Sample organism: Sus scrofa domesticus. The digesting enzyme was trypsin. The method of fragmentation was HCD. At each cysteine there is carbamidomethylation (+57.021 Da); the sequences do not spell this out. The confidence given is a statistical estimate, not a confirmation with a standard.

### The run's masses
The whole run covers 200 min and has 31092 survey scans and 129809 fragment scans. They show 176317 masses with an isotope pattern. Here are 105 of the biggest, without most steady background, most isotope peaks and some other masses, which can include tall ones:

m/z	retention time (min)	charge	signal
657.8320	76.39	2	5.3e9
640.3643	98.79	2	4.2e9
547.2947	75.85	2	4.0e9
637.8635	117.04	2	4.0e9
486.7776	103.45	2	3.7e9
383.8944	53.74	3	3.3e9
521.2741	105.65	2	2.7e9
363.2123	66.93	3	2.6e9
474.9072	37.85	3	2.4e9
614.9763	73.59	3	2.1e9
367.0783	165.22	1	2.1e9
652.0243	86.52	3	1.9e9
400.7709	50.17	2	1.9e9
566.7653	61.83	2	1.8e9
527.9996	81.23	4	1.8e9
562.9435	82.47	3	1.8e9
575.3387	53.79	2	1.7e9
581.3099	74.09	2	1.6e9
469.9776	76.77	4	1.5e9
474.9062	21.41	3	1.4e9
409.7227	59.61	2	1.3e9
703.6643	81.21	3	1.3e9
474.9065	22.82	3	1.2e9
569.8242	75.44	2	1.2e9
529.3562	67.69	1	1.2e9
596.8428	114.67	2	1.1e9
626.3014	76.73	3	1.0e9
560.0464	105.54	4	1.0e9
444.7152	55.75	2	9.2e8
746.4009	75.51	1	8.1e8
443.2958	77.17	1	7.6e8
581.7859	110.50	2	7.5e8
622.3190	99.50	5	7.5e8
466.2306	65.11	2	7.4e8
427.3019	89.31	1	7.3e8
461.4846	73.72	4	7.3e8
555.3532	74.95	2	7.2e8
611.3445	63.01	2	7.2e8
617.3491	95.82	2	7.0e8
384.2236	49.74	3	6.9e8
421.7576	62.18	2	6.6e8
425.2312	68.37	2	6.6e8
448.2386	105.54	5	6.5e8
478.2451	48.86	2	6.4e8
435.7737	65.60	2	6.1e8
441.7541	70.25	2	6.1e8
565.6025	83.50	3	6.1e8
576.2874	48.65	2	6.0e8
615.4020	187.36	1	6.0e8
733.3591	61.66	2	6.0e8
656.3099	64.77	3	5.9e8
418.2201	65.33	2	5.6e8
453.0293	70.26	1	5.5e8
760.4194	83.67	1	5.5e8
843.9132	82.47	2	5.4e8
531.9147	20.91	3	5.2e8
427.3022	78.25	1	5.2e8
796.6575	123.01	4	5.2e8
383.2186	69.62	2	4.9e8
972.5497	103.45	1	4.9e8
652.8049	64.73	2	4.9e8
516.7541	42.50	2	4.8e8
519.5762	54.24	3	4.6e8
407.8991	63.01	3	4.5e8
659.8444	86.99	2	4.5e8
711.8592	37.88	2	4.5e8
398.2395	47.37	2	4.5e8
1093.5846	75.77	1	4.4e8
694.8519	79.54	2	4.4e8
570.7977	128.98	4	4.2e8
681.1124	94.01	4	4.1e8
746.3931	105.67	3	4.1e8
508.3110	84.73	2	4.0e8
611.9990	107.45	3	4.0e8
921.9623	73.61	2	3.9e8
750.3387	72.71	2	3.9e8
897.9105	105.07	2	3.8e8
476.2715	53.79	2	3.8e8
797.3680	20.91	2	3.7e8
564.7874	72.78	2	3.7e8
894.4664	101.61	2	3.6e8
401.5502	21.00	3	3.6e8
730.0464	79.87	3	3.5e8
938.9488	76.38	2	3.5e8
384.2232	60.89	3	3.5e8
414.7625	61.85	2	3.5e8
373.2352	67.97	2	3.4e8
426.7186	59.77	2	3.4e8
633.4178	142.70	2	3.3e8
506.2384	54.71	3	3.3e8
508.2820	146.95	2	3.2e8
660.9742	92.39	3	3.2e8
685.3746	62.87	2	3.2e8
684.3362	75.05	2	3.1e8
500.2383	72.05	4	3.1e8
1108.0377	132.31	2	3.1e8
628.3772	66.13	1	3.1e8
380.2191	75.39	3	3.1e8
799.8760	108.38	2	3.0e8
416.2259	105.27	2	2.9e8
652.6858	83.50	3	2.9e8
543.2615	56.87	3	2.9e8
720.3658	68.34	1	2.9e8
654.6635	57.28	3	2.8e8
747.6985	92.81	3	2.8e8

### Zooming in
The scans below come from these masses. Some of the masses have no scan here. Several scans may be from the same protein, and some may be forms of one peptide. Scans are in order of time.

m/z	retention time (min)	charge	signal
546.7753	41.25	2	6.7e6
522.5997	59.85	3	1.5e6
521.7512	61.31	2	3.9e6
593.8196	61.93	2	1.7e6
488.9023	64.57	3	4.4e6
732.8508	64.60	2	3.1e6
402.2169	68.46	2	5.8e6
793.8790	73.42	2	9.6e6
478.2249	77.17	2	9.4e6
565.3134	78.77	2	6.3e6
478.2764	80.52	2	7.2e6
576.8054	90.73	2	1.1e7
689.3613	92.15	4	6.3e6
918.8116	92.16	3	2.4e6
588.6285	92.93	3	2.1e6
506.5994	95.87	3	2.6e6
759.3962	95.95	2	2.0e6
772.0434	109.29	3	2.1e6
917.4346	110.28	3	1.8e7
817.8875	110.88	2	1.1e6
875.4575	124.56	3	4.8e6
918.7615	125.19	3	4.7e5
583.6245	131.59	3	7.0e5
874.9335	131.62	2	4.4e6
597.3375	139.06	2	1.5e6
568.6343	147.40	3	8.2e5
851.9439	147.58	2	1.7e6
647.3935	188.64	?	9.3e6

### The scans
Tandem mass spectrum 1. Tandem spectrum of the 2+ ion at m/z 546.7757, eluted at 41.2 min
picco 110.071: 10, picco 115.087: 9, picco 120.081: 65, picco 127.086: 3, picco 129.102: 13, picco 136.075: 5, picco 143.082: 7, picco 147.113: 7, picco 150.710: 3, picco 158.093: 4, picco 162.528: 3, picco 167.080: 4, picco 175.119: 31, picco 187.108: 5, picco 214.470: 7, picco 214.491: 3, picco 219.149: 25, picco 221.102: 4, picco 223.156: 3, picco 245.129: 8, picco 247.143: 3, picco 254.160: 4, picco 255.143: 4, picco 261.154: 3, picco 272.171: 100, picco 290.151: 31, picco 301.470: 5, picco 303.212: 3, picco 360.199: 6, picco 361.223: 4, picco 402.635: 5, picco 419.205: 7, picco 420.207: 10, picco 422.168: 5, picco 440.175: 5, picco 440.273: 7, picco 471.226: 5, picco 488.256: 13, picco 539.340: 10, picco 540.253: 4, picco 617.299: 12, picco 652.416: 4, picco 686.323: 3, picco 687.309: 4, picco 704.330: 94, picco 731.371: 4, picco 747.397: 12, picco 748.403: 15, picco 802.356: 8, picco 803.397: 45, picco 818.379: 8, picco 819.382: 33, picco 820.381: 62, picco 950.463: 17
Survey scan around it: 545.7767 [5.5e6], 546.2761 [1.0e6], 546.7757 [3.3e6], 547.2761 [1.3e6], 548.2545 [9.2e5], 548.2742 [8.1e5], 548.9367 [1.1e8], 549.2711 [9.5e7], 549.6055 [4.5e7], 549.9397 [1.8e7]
First choice: AAFVSEQGQR [0.99]
Peak assignments: 175.119: y1+, 360.199: y3+, 488.256: y4+, 617.299: y5+, 704.330: y6+, 803.397: y7+, 950.463: y8+, 143.082: b2+, 290.151: b3+, 158.093: y1-NH3+, 471.226: y4-NH3+, 686.323: y6-H2O+, 687.309: y6-NH3+, 115.087: a2+, 187.108: int VS, 219.149: int FV-CO, 247.143: int FV, 120.081: F immonium

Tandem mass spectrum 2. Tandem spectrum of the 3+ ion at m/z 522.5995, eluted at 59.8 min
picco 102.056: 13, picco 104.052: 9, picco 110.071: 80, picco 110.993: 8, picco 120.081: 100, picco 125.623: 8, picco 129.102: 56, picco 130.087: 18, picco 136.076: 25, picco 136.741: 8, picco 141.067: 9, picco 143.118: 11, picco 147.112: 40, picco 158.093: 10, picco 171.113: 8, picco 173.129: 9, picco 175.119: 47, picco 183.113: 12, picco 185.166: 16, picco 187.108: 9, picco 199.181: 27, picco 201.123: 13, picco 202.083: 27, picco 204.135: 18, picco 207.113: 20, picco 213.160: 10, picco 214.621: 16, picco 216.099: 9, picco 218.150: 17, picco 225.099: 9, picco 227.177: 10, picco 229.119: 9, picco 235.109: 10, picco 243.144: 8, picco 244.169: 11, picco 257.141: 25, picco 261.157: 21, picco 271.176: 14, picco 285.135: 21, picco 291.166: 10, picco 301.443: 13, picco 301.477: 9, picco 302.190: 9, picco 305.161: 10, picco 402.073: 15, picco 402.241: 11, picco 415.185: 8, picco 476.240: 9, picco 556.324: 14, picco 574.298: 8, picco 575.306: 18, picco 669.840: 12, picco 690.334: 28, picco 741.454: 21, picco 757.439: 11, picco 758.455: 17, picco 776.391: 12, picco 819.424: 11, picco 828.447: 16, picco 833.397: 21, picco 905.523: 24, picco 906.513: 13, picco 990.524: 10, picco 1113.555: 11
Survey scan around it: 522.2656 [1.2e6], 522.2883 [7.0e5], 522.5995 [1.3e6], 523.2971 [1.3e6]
First choice: FSNKVEAVDVEEAK picked at isotope +1 [0.99]
Peak assignments: 147.112: y1+, 218.150: y2+, 476.240: y4+, 575.306: y5+, 690.334: y6+, 235.109: b2+, 776.391: b7+, 129.102: y1-H2O+, 130.087: y1-NH3+, 201.123: y2-NH3+, 207.113: a2+, 415.185: int EAVD, 102.056: E immonium, 120.081: F immonium

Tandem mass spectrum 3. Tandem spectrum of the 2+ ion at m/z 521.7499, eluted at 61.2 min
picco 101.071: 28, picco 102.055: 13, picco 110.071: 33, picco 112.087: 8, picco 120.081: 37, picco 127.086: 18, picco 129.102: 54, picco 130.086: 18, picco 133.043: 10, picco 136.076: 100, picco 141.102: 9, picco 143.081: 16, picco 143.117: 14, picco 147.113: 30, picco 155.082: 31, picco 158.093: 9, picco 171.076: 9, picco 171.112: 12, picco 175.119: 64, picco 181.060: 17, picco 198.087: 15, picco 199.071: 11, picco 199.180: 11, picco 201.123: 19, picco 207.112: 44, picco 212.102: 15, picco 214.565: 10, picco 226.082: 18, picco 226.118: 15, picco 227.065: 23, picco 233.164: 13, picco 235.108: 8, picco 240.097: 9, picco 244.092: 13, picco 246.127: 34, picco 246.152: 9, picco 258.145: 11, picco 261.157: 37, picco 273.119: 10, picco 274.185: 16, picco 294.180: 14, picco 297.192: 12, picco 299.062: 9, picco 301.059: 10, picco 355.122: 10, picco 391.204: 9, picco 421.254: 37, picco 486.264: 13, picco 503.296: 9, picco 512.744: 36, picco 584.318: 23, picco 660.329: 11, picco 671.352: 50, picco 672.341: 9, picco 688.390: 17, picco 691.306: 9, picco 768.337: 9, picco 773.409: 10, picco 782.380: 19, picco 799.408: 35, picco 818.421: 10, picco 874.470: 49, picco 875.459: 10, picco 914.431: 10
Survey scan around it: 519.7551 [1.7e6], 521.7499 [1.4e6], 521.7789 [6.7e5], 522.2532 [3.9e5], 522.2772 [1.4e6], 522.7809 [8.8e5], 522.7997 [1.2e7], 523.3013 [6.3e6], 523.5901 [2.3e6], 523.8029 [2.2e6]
First choice: QDQSYFVR [0.99]
Peak assignments: 175.119: y1+, 274.185: y2+, 421.254: y3+, 584.318: y4+, 671.352: y5+, 799.408: y6+, 914.431: y7+, 244.092: b2+, 158.093: y1-NH3+, 782.380: y6-NH3+, 391.204: y6-H2O++, 226.082: b2-H2O+, 227.065: b2-NH3+, 355.122: b3-NH3+, 101.071: a1+, 512.744: parent-H2O++, 112.087: R-NH3 immonium, 120.081: F immonium, 136.076: Y immonium

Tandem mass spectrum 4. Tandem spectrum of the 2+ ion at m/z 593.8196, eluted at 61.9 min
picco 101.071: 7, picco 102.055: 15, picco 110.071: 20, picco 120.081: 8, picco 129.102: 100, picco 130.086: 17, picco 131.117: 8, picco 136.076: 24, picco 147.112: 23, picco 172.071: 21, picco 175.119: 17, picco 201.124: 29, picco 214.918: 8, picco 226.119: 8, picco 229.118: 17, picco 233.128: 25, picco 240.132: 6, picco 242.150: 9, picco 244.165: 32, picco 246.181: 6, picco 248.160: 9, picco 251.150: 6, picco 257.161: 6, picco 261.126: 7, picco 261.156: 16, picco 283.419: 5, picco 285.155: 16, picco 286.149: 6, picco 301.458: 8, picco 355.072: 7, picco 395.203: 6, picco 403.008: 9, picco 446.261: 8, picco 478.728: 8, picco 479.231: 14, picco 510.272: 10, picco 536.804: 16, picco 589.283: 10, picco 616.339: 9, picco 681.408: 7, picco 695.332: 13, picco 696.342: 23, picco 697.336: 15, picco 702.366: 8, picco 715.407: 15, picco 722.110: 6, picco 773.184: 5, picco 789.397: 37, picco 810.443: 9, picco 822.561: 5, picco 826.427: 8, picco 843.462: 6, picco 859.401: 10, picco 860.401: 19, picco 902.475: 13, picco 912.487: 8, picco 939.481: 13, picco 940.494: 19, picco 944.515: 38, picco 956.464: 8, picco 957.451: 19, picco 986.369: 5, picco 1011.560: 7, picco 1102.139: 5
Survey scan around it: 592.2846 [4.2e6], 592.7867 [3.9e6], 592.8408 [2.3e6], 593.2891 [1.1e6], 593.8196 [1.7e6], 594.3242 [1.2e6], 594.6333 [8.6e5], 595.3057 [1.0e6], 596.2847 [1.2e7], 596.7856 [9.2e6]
First choice: GNLISIHNYR [0.99]
Peak assignments: 175.119: y1+, 589.283: y4+, 702.366: y5+, 789.397: y6+, 395.203: y6++, 902.475: y7+, 172.071: b2+, 285.155: b3+, 257.161: a3+, 110.071: H immonium, 136.076: Y immonium

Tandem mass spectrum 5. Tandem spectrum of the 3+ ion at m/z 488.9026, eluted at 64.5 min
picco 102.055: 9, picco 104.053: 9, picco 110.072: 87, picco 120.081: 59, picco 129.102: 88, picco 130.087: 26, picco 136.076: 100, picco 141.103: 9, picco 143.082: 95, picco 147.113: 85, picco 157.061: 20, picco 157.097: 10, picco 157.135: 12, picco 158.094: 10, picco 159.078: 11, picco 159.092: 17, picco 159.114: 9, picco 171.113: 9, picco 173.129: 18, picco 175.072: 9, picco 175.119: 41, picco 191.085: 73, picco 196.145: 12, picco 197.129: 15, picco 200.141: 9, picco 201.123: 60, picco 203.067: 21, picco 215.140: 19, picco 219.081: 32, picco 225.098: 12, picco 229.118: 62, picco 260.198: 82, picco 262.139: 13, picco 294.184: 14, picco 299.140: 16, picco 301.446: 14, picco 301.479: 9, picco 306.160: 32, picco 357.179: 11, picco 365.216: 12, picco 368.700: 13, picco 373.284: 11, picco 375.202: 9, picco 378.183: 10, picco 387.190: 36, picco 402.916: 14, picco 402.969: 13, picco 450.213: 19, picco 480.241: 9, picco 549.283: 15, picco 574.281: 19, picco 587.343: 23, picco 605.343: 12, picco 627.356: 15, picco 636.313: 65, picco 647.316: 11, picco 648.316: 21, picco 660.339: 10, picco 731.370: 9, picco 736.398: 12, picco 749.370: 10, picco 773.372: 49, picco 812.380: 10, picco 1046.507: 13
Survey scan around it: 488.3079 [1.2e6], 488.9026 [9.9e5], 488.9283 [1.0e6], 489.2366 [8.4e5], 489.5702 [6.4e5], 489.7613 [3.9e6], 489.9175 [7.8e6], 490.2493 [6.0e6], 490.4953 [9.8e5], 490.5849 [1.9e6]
First choice: SMVTSSVHSVMGSR [0.99]
Peak assignments: 175.119: y1+, 450.213: y4+, 549.283: y5+, 636.313: y6+, 773.372: y7+, 387.190: y7++, 480.241: y9++, 1046.507: y10+, 574.281: y11++, 219.081: b2+, 158.094: y1-NH3+, 378.183: y7-H2O++, 191.085: a2+, 104.053: M immonium, 110.072: H immonium

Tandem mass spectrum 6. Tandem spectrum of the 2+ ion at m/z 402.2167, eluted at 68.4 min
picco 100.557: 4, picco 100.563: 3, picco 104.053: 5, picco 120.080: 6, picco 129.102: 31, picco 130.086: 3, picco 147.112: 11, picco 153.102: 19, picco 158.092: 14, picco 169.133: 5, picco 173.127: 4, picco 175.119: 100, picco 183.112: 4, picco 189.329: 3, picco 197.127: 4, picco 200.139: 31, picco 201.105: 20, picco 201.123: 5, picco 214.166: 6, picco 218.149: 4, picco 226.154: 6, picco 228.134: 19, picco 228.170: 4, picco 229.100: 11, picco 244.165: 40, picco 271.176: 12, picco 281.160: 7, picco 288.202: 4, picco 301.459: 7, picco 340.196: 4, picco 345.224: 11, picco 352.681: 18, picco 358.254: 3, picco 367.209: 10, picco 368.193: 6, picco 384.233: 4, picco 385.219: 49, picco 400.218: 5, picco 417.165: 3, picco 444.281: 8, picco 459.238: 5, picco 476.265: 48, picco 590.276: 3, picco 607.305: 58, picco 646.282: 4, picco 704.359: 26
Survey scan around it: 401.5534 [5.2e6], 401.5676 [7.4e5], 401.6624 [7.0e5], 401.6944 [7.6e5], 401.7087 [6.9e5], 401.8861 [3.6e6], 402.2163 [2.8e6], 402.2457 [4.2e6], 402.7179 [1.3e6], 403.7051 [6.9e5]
First choice: VPMMGIR [0.99]
Peak assignments: 175.119: y1+, 288.202: y2+, 345.224: y3+, 476.265: y4+, 607.305: y5+, 704.359: y6+, 352.681: y6++, 197.127: b2+, 158.092: y1-NH3+, 271.176: y2-NH3+, 459.238: y4-NH3+, 590.276: y5-NH3+, 169.133: a2+, 201.105: int PM-CO, 229.100: int PM, 417.165: int PMMG, 104.053: M immonium

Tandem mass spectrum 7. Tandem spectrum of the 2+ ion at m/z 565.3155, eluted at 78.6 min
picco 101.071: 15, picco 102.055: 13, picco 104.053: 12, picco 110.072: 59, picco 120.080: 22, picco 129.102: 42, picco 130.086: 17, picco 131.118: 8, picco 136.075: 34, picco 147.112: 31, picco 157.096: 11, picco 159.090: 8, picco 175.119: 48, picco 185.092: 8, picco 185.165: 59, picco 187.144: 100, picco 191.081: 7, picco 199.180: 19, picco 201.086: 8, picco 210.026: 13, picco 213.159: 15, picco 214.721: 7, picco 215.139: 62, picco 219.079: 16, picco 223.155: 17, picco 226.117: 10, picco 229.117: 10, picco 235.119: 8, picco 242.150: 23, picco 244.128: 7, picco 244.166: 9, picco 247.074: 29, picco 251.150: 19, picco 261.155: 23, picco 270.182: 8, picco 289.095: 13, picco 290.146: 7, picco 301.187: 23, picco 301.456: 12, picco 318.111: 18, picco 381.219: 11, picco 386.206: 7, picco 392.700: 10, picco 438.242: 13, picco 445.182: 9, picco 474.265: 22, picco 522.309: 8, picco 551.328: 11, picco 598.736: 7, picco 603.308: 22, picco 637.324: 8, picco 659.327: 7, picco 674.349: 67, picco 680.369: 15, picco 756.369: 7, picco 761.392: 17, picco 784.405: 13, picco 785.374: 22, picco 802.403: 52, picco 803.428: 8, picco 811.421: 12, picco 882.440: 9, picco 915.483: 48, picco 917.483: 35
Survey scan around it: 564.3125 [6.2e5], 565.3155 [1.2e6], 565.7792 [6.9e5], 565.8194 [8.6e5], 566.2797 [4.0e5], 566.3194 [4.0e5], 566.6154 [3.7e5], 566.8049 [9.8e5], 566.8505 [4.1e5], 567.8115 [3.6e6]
First choice: TLLQAEALDR [0.99]
Peak assignments: 175.119: y1+, 290.146: y2+, 474.265: y4+, 603.308: y5+, 674.349: y6+, 802.403: y7+, 915.483: y8+, 215.139: b2+, 386.206: y3-NH3+, 784.405: y7-H2O+, 785.374: y7-NH3+, 392.700: y7-H2O++, 187.144: a2+, 101.071: Q immonium, 102.055: E immonium

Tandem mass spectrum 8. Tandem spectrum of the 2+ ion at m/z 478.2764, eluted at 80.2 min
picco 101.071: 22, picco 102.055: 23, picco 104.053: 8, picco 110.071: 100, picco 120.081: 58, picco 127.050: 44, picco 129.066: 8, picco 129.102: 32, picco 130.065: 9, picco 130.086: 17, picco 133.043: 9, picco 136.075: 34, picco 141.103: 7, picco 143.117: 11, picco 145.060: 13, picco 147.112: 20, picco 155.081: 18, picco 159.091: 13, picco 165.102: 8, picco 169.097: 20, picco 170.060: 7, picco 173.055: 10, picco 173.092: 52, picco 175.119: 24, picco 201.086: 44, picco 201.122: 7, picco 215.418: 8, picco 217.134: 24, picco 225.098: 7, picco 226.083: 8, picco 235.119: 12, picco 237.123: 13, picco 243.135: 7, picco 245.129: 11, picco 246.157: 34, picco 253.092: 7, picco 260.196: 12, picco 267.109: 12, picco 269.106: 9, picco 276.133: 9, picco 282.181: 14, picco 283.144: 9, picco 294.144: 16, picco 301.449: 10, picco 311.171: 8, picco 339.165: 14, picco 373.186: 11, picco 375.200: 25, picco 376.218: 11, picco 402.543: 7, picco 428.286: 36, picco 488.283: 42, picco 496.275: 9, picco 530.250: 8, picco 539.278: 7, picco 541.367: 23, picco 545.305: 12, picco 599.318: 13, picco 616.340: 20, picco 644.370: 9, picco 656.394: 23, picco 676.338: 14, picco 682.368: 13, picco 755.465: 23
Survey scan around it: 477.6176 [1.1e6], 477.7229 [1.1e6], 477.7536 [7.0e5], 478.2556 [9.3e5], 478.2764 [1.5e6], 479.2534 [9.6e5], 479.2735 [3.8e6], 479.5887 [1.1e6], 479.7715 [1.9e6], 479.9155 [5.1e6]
First choice: AEVDLPAIK [0.99]
Peak assignments: 147.112: y1+, 260.196: y2+, 428.286: y4+, 541.367: y5+, 656.394: y6+, 755.465: y7+, 201.086: b2+, 129.102: y1-H2O+, 130.086: y1-NH3+, 173.092: a2+, 282.181: int LPA, 102.055: E immonium

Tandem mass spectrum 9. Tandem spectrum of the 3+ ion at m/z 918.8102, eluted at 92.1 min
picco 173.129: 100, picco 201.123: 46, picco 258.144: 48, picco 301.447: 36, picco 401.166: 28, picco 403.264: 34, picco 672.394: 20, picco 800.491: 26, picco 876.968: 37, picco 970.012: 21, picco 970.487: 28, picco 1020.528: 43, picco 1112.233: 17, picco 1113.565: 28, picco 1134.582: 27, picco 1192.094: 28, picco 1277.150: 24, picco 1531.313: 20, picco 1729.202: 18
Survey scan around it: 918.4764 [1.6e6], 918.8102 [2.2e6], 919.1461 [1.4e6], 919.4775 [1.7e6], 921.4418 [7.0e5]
First choice: TVGIDDITGEPLVQREDDKPETVVK picked at isotope +1 [0.90]
Peak assignments: 173.129: y3++, 672.394: y6+, 800.491: y7+, 876.968: y15++, 970.012: y17++, 1020.528: y18++, 1134.582: y20++, 1192.094: y21++, 1277.150: y23++, 201.123: b2+, 258.144: b3+, 401.166: int GIDD

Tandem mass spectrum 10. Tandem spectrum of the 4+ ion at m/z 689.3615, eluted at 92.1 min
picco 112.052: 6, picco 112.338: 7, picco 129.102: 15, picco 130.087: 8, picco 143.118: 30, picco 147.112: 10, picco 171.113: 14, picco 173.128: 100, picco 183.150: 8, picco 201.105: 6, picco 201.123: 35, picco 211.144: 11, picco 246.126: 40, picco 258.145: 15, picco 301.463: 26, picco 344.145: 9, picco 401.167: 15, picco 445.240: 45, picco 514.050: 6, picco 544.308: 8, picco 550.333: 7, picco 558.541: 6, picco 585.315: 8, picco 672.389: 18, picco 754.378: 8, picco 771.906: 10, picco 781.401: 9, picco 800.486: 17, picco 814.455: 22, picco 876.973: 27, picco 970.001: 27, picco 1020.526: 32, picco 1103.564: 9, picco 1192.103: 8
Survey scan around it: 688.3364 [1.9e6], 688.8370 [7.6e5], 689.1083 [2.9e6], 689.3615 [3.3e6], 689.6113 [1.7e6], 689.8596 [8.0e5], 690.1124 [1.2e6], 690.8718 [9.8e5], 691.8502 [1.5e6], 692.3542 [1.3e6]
First choice: TVGIDDITGEPLVQREDDKPETVVK picked at isotope +1 [0.90]
Peak assignments: 147.112: y1+, 173.128: y3++, 672.389: y6+, 800.486: y7+, 771.906: y13++, 876.973: y15++, 970.001: y17++, 1020.526: y18++, 1192.103: y21++, 201.123: b2+, 258.145: b3+, 129.102: y1-H2O+, 130.087: y1-NH3+, 143.118: int GI-CO, 171.113: int GI, 183.150: int PL-CO, 211.144: int PL, 344.145: int IDD, 401.167: int GIDD

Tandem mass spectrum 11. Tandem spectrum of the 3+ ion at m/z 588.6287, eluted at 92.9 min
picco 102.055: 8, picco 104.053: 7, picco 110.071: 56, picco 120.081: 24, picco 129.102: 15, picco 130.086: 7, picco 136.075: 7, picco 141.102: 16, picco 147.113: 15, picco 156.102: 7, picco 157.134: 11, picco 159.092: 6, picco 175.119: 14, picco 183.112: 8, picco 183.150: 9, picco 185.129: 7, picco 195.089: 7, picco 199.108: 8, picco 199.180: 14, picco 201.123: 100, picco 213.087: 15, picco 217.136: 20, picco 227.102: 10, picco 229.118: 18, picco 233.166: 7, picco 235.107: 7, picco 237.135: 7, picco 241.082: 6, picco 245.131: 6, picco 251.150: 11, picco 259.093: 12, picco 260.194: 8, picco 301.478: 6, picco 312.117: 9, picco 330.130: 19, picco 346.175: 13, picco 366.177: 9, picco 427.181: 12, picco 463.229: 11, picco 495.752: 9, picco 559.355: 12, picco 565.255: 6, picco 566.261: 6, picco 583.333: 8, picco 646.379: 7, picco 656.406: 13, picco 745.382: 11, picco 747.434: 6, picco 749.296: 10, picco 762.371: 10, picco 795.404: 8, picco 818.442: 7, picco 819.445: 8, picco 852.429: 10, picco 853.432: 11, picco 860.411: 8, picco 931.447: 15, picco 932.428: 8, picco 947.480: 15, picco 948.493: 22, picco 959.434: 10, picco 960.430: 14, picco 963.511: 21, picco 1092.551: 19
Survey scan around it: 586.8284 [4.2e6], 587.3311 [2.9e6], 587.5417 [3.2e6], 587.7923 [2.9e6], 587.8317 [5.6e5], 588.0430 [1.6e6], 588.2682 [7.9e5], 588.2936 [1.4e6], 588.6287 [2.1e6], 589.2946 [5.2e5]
First choice: DIEEAIESETSGNLKK picked at isotope +1 [0.90]
Peak assignments: 147.113: y1+, 559.355: y5+, 747.434: y7+, 963.511: y9+, 1092.551: y10+, 229.118: b2+, 129.102: y1-H2O+, 130.086: y1-NH3+, 201.123: a2+, 312.117: int EEA-H2O, 330.130: int EEA, 102.055: E immonium

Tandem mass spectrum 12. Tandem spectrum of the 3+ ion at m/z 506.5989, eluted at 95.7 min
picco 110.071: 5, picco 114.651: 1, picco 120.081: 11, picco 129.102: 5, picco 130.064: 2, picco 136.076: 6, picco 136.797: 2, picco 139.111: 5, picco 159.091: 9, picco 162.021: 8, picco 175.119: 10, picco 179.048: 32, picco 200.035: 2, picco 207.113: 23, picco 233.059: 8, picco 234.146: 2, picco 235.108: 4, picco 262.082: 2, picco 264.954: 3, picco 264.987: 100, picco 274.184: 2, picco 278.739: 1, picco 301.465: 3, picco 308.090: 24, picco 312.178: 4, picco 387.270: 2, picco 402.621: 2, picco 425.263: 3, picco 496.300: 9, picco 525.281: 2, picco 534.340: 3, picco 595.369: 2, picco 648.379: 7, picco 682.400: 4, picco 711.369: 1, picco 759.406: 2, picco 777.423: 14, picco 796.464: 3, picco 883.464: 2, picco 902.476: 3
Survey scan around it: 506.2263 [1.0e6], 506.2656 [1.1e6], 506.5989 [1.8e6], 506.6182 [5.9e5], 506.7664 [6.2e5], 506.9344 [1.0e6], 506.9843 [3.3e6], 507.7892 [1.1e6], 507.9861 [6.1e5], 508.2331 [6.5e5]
First choice: NPGSLFGYSVALHR [0.99]
Peak assignments: 175.119: y1+, 312.178: y2+, 425.263: y3+, 496.300: y4+, 595.369: y5+, 682.400: y6+, 902.476: y8+, 525.281: y9++, 110.071: H immonium, 120.081: F immonium, 136.076: Y immonium
Probable second peptide in the scan: SFENFIVR/2 at m/z 506.27, with 235.108: b2+, 387.270: y3+, 534.340: y4+, 648.379: y5+, 777.423: y6+

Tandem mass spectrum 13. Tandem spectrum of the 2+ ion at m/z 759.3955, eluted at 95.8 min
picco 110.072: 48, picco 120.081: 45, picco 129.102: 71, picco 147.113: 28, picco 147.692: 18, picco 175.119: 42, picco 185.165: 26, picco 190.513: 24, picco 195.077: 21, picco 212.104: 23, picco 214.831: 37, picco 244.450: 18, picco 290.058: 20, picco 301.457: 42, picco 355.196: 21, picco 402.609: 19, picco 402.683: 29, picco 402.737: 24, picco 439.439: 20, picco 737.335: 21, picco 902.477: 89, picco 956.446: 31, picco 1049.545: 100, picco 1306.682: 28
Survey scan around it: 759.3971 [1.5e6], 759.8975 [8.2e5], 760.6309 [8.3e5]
First choice: NPGSLFGYSVALHR [0.90]
Peak assignments: 175.119: y1+, 902.477: y8+, 1049.545: y9+, 1306.682: y12+, 212.104: b2+, 195.077: b2-NH3+, 355.196: int PGSL, 110.072: H immonium, 120.081: F immonium

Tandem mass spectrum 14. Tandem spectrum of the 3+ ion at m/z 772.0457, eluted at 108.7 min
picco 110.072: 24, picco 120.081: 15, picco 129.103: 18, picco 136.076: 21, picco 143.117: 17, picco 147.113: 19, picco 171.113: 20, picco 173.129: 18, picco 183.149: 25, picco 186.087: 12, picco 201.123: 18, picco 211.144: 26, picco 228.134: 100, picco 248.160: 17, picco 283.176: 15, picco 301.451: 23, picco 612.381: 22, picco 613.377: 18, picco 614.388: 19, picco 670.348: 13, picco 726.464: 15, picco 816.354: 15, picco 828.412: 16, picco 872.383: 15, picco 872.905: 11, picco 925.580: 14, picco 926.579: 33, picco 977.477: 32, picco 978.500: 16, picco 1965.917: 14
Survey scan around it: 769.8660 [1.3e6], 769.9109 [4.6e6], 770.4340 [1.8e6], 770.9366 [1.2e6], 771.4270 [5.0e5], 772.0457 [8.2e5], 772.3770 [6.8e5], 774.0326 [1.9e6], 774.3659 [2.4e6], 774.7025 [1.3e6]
First choice: VAGMPLISSTCHMVSAAYTSTK picked at isotope +2 [0.90]
Peak assignments: 147.113: y1+, 248.160: y2+, 670.348: y6+, 828.412: y8+, 977.477: y18++, 171.113: b2+, 228.134: b3+, 129.103: y1-H2O+, 143.117: a2+, 173.129: int IS-CO, 183.149: int PL-CO, 201.123: int IS, 211.144: int PL, 110.072: H immonium, 136.076: Y immonium

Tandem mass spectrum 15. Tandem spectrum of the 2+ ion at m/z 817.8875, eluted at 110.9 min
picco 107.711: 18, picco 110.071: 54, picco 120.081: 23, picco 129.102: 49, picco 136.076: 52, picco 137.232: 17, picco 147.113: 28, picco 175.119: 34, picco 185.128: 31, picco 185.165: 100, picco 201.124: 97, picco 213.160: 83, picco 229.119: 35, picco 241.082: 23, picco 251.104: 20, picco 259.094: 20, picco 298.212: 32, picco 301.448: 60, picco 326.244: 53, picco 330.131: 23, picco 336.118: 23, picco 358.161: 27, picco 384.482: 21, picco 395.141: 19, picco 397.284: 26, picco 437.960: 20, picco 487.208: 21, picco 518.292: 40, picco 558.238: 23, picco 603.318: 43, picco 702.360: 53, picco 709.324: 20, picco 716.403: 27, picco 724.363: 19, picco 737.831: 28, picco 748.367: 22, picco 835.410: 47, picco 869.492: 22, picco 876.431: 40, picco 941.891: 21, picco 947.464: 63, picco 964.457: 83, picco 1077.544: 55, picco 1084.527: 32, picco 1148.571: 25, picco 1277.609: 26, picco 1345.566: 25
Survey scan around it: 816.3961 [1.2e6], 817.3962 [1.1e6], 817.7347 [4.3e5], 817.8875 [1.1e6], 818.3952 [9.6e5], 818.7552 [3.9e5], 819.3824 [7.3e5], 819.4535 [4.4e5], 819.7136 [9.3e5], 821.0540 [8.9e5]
First choice: DIEEAIESETSGNLK [0.99]
Peak assignments: 147.113: y1+, 518.292: y5+, 835.410: y8+, 964.457: y9+, 1077.544: y10+, 1148.571: y11+, 1277.609: y12+, 229.119: b2+, 358.161: b3+, 487.208: b4+, 558.238: b5+, 129.102: y1-H2O+, 201.124: a2+, 330.131: int EEA

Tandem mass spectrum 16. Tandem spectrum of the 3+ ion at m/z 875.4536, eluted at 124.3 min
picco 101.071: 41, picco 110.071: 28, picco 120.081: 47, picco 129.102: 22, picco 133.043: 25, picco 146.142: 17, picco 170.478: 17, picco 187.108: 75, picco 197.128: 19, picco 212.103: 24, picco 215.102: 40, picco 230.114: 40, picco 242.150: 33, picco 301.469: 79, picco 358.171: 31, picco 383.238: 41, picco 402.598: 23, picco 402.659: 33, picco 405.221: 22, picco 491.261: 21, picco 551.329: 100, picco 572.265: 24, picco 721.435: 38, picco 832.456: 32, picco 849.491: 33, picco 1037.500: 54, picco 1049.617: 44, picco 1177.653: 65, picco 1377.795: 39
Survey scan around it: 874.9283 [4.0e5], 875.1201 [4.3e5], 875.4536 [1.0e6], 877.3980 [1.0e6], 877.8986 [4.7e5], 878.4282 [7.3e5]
First choice: DVTQQLQTTCASLGASLQGLPAHVK picked at isotope +1 [0.90]
Peak assignments: 383.238: y3+, 551.329: y5+, 721.435: y7+, 849.491: y8+, 1049.617: y10+, 1177.653: y12+, 1377.795: y14+, 215.102: b2+, 572.265: b5+, 129.102: y1-H2O+, 832.456: y8-NH3+, 187.108: a2+, 212.103: int TQ-H2O, 230.114: int TQ, 242.150: int QL, 358.171: int TQQ, 405.221: int PAHV, 101.071: Q immonium, 110.071: H immonium, 133.043: C(cam) immonium

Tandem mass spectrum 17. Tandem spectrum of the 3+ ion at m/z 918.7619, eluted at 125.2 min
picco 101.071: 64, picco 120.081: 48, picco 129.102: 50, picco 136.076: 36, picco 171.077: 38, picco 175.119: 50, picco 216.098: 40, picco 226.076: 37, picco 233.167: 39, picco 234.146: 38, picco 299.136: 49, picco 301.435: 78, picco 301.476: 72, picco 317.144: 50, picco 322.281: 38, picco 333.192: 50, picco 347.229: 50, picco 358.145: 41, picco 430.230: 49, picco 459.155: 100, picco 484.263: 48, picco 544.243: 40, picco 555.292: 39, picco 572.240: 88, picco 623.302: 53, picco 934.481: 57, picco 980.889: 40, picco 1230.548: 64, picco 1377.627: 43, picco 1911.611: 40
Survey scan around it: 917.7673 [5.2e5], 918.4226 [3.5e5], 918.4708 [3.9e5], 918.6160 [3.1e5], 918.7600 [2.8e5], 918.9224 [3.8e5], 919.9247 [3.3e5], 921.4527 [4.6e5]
First choice: TSQLIPEMQEAFFQCQVCAHTAR picked at isotope +2 [0.90]
Peak assignments: 175.119: y1+, 484.263: y4+, 1230.548: y10+, 1377.627: y11+, 317.144: b3+, 430.230: b4+, 171.077: b2-H2O+, 299.136: b3-H2O+, 358.145: int PEM, 101.071: Q immonium, 120.081: F immonium

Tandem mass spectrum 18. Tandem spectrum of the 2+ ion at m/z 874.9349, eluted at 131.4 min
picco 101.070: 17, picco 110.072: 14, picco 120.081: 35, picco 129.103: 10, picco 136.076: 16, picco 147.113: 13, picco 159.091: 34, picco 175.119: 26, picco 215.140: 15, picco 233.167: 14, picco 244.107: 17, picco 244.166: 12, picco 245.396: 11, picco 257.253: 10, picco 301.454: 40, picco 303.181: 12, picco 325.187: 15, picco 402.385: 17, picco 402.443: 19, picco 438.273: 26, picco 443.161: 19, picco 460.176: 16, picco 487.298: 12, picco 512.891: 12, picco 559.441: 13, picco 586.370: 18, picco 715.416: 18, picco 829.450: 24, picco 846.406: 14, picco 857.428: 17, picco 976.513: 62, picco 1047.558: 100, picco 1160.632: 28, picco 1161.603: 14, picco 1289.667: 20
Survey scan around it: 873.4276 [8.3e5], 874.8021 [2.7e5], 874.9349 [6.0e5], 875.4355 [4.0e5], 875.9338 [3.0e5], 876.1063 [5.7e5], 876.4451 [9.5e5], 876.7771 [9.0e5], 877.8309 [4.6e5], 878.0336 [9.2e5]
First choice: WGTDELAFNEVLAQR [0.99]
Peak assignments: 175.119: y1+, 303.181: y2+, 487.298: y4+, 586.370: y5+, 715.416: y6+, 829.450: y7+, 976.513: y8+, 1047.558: y9+, 1160.632: y10+, 1289.667: y11+, 244.107: b2+, 460.176: b4+, 101.070: Q immonium, 120.081: F immonium, 159.091: W immonium

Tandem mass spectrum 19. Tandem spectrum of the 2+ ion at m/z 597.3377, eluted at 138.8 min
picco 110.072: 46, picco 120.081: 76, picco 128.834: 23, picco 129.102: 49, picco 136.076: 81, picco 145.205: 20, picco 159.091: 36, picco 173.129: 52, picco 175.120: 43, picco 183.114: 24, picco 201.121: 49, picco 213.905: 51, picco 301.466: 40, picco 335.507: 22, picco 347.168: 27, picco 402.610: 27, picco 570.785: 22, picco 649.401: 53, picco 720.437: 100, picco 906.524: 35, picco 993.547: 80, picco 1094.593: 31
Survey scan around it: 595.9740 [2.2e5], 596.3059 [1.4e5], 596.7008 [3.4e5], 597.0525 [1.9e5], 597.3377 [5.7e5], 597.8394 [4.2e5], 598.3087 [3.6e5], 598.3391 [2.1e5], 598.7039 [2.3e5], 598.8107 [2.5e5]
First choice: VTSWATLFLR [0.99]
Peak assignments: 175.120: y1+, 649.401: y5+, 720.437: y6+, 906.524: y7+, 993.547: y8+, 1094.593: y9+, 201.121: b2+, 183.114: b2-H2O+, 173.129: a2+, 120.081: F immonium, 159.091: W immonium

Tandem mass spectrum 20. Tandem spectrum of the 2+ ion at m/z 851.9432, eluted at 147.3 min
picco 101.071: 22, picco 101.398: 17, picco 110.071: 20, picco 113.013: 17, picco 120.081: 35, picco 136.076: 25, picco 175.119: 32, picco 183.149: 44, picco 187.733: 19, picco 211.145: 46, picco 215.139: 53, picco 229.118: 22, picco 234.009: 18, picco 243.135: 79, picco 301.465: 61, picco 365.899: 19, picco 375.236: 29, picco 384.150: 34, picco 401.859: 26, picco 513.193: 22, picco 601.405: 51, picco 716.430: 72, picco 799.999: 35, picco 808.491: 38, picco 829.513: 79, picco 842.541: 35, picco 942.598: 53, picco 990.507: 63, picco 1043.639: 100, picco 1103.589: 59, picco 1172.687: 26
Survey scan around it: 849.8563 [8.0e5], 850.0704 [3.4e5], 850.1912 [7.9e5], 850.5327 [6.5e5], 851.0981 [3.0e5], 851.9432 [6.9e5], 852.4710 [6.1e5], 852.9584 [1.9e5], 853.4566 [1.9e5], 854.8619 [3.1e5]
First choice: GAGTDEETLIDIIVTR [0.99]
Peak assignments: 175.119: y1+, 375.236: y3+, 601.405: y5+, 716.430: y6+, 829.513: y7+, 942.598: y8+, 1043.639: y9+, 1172.687: y10+, 384.150: b5-H2O+, 513.193: b6-H2O+, 101.071: a2+, 215.139: int TL, 229.118: int ID

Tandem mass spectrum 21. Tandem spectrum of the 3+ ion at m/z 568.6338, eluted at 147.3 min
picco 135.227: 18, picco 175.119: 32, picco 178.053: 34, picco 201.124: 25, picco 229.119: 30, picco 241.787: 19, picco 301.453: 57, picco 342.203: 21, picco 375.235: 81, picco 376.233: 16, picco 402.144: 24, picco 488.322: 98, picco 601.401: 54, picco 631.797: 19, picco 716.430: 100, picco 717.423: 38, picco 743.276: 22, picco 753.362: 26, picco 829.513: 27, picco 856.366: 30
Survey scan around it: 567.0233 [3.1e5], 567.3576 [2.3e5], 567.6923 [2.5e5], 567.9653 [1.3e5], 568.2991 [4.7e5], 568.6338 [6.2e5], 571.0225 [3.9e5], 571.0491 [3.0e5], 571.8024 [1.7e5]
First choice: GAGTDEETLIDIIVTR picked at isotope +1 [0.90]
Peak assignments: 175.119: y1+, 375.235: y3+, 488.322: y4+, 601.401: y5+, 716.430: y6+, 829.513: y7+, 856.366: b9-H2O+, 201.124: int VT, 229.119: int ID, 342.203: int LID

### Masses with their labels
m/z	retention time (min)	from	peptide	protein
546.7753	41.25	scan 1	AAFVSEQGQR	Uncharacterized protein (A0A4X1URD4)
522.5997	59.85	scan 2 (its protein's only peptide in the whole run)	FSNKVEAVDVEEAK picked at isotope +1	MCM4 (rests on one peptide)
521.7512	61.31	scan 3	QDQSYFVR	PLIN3
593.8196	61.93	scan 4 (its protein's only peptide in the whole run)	GNLISIHNYR	Proteoglycan 3 (A0A4X1VK24) (rests on one peptide)
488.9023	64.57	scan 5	SMVTSSVHSVMGSR	PLIN3
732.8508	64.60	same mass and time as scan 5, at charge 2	SMVTSSVHSVMGSR	PLIN3
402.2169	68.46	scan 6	VPMMGIR	Serpin domain-containing protein (A0A8D1KS61)
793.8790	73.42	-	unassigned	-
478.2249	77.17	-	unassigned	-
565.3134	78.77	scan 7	TLLQAEALDR	AK3
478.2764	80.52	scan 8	AEVDLPAIK	Annexin (A0A8D0QD53)
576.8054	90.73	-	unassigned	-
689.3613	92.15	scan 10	TVGIDDITGEPLVQREDDKPETVVK picked at isotope +1	AK3
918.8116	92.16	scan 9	TVGIDDITGEPLVQREDDKPETVVK picked at isotope +1	AK3
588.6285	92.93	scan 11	DIEEAIESETSGNLKK picked at isotope +1	Annexin (A0A8D0QD53)
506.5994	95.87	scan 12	NPGSLFGYSVALHR	Uncharacterized protein (A0A4X1URD4)
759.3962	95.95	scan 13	NPGSLFGYSVALHR	Uncharacterized protein (A0A4X1URD4)
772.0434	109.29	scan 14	VAGMPLISSTCHMVSAAYTSTK picked at isotope +2	PLIN3
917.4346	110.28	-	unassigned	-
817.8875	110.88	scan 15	DIEEAIESETSGNLK	Annexin (A0A8D0QD53)
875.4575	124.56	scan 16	DVTQQLQTTCASLGASLQGLPAHVK picked at isotope +1	PLIN3
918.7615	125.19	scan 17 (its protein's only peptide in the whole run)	TSQLIPEMQEAFFQCQVCAHTAR picked at isotope +2	MCM4 (rests on one peptide)
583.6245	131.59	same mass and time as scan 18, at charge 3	WGTDELAFNEVLAQR	Annexin (A0A8D0QD53)
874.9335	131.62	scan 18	WGTDELAFNEVLAQR	Annexin (A0A8D0QD53)
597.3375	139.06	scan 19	VTSWATLFLR	Uncharacterized protein (A0A4X1URD4)
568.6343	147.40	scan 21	GAGTDEETLIDIIVTR picked at isotope +1	Annexin (A0A8D0QD53)
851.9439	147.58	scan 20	GAGTDEETLIDIIVTR	Annexin (A0A8D0QD53)
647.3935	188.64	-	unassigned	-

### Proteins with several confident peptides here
- Scans 1, 12, 13 and 19: 3 peptides of Uncharacterized protein (A0A4X1URD4). These scans cover residues 33-46, 615-624 and 936-945 of its 1122 residues.
- Scans 2 and 17: 2 peptides of DNA replication licensing factor MCM4 (MCM4, A0A4X1UAH3). These scans cover residues 311-333 and 768-781 of its 882 residues.
- Scans 3, 5, 14 and 16: 4 peptides of Perilipin-3 (PLIN3, Q5BLZ2). These scans cover residues 30-51, 172-185, 236-243 and 337-361 of its 439 residues.
- Scans 7, 9 and 10: 2 peptides of GTP:AMP phosphotransferase AK3, mitochondrial (AK3, A0A8D1W4U1). These scans cover residues 95-104 and 147-171 of its 227 residues.
- Scans 8, 11, 15, 18, 20 and 21: 5 peptides of Annexin (A0A8D0QD53). These scans cover residues 240-254, 273-288 and 314-338 of its 370 residues.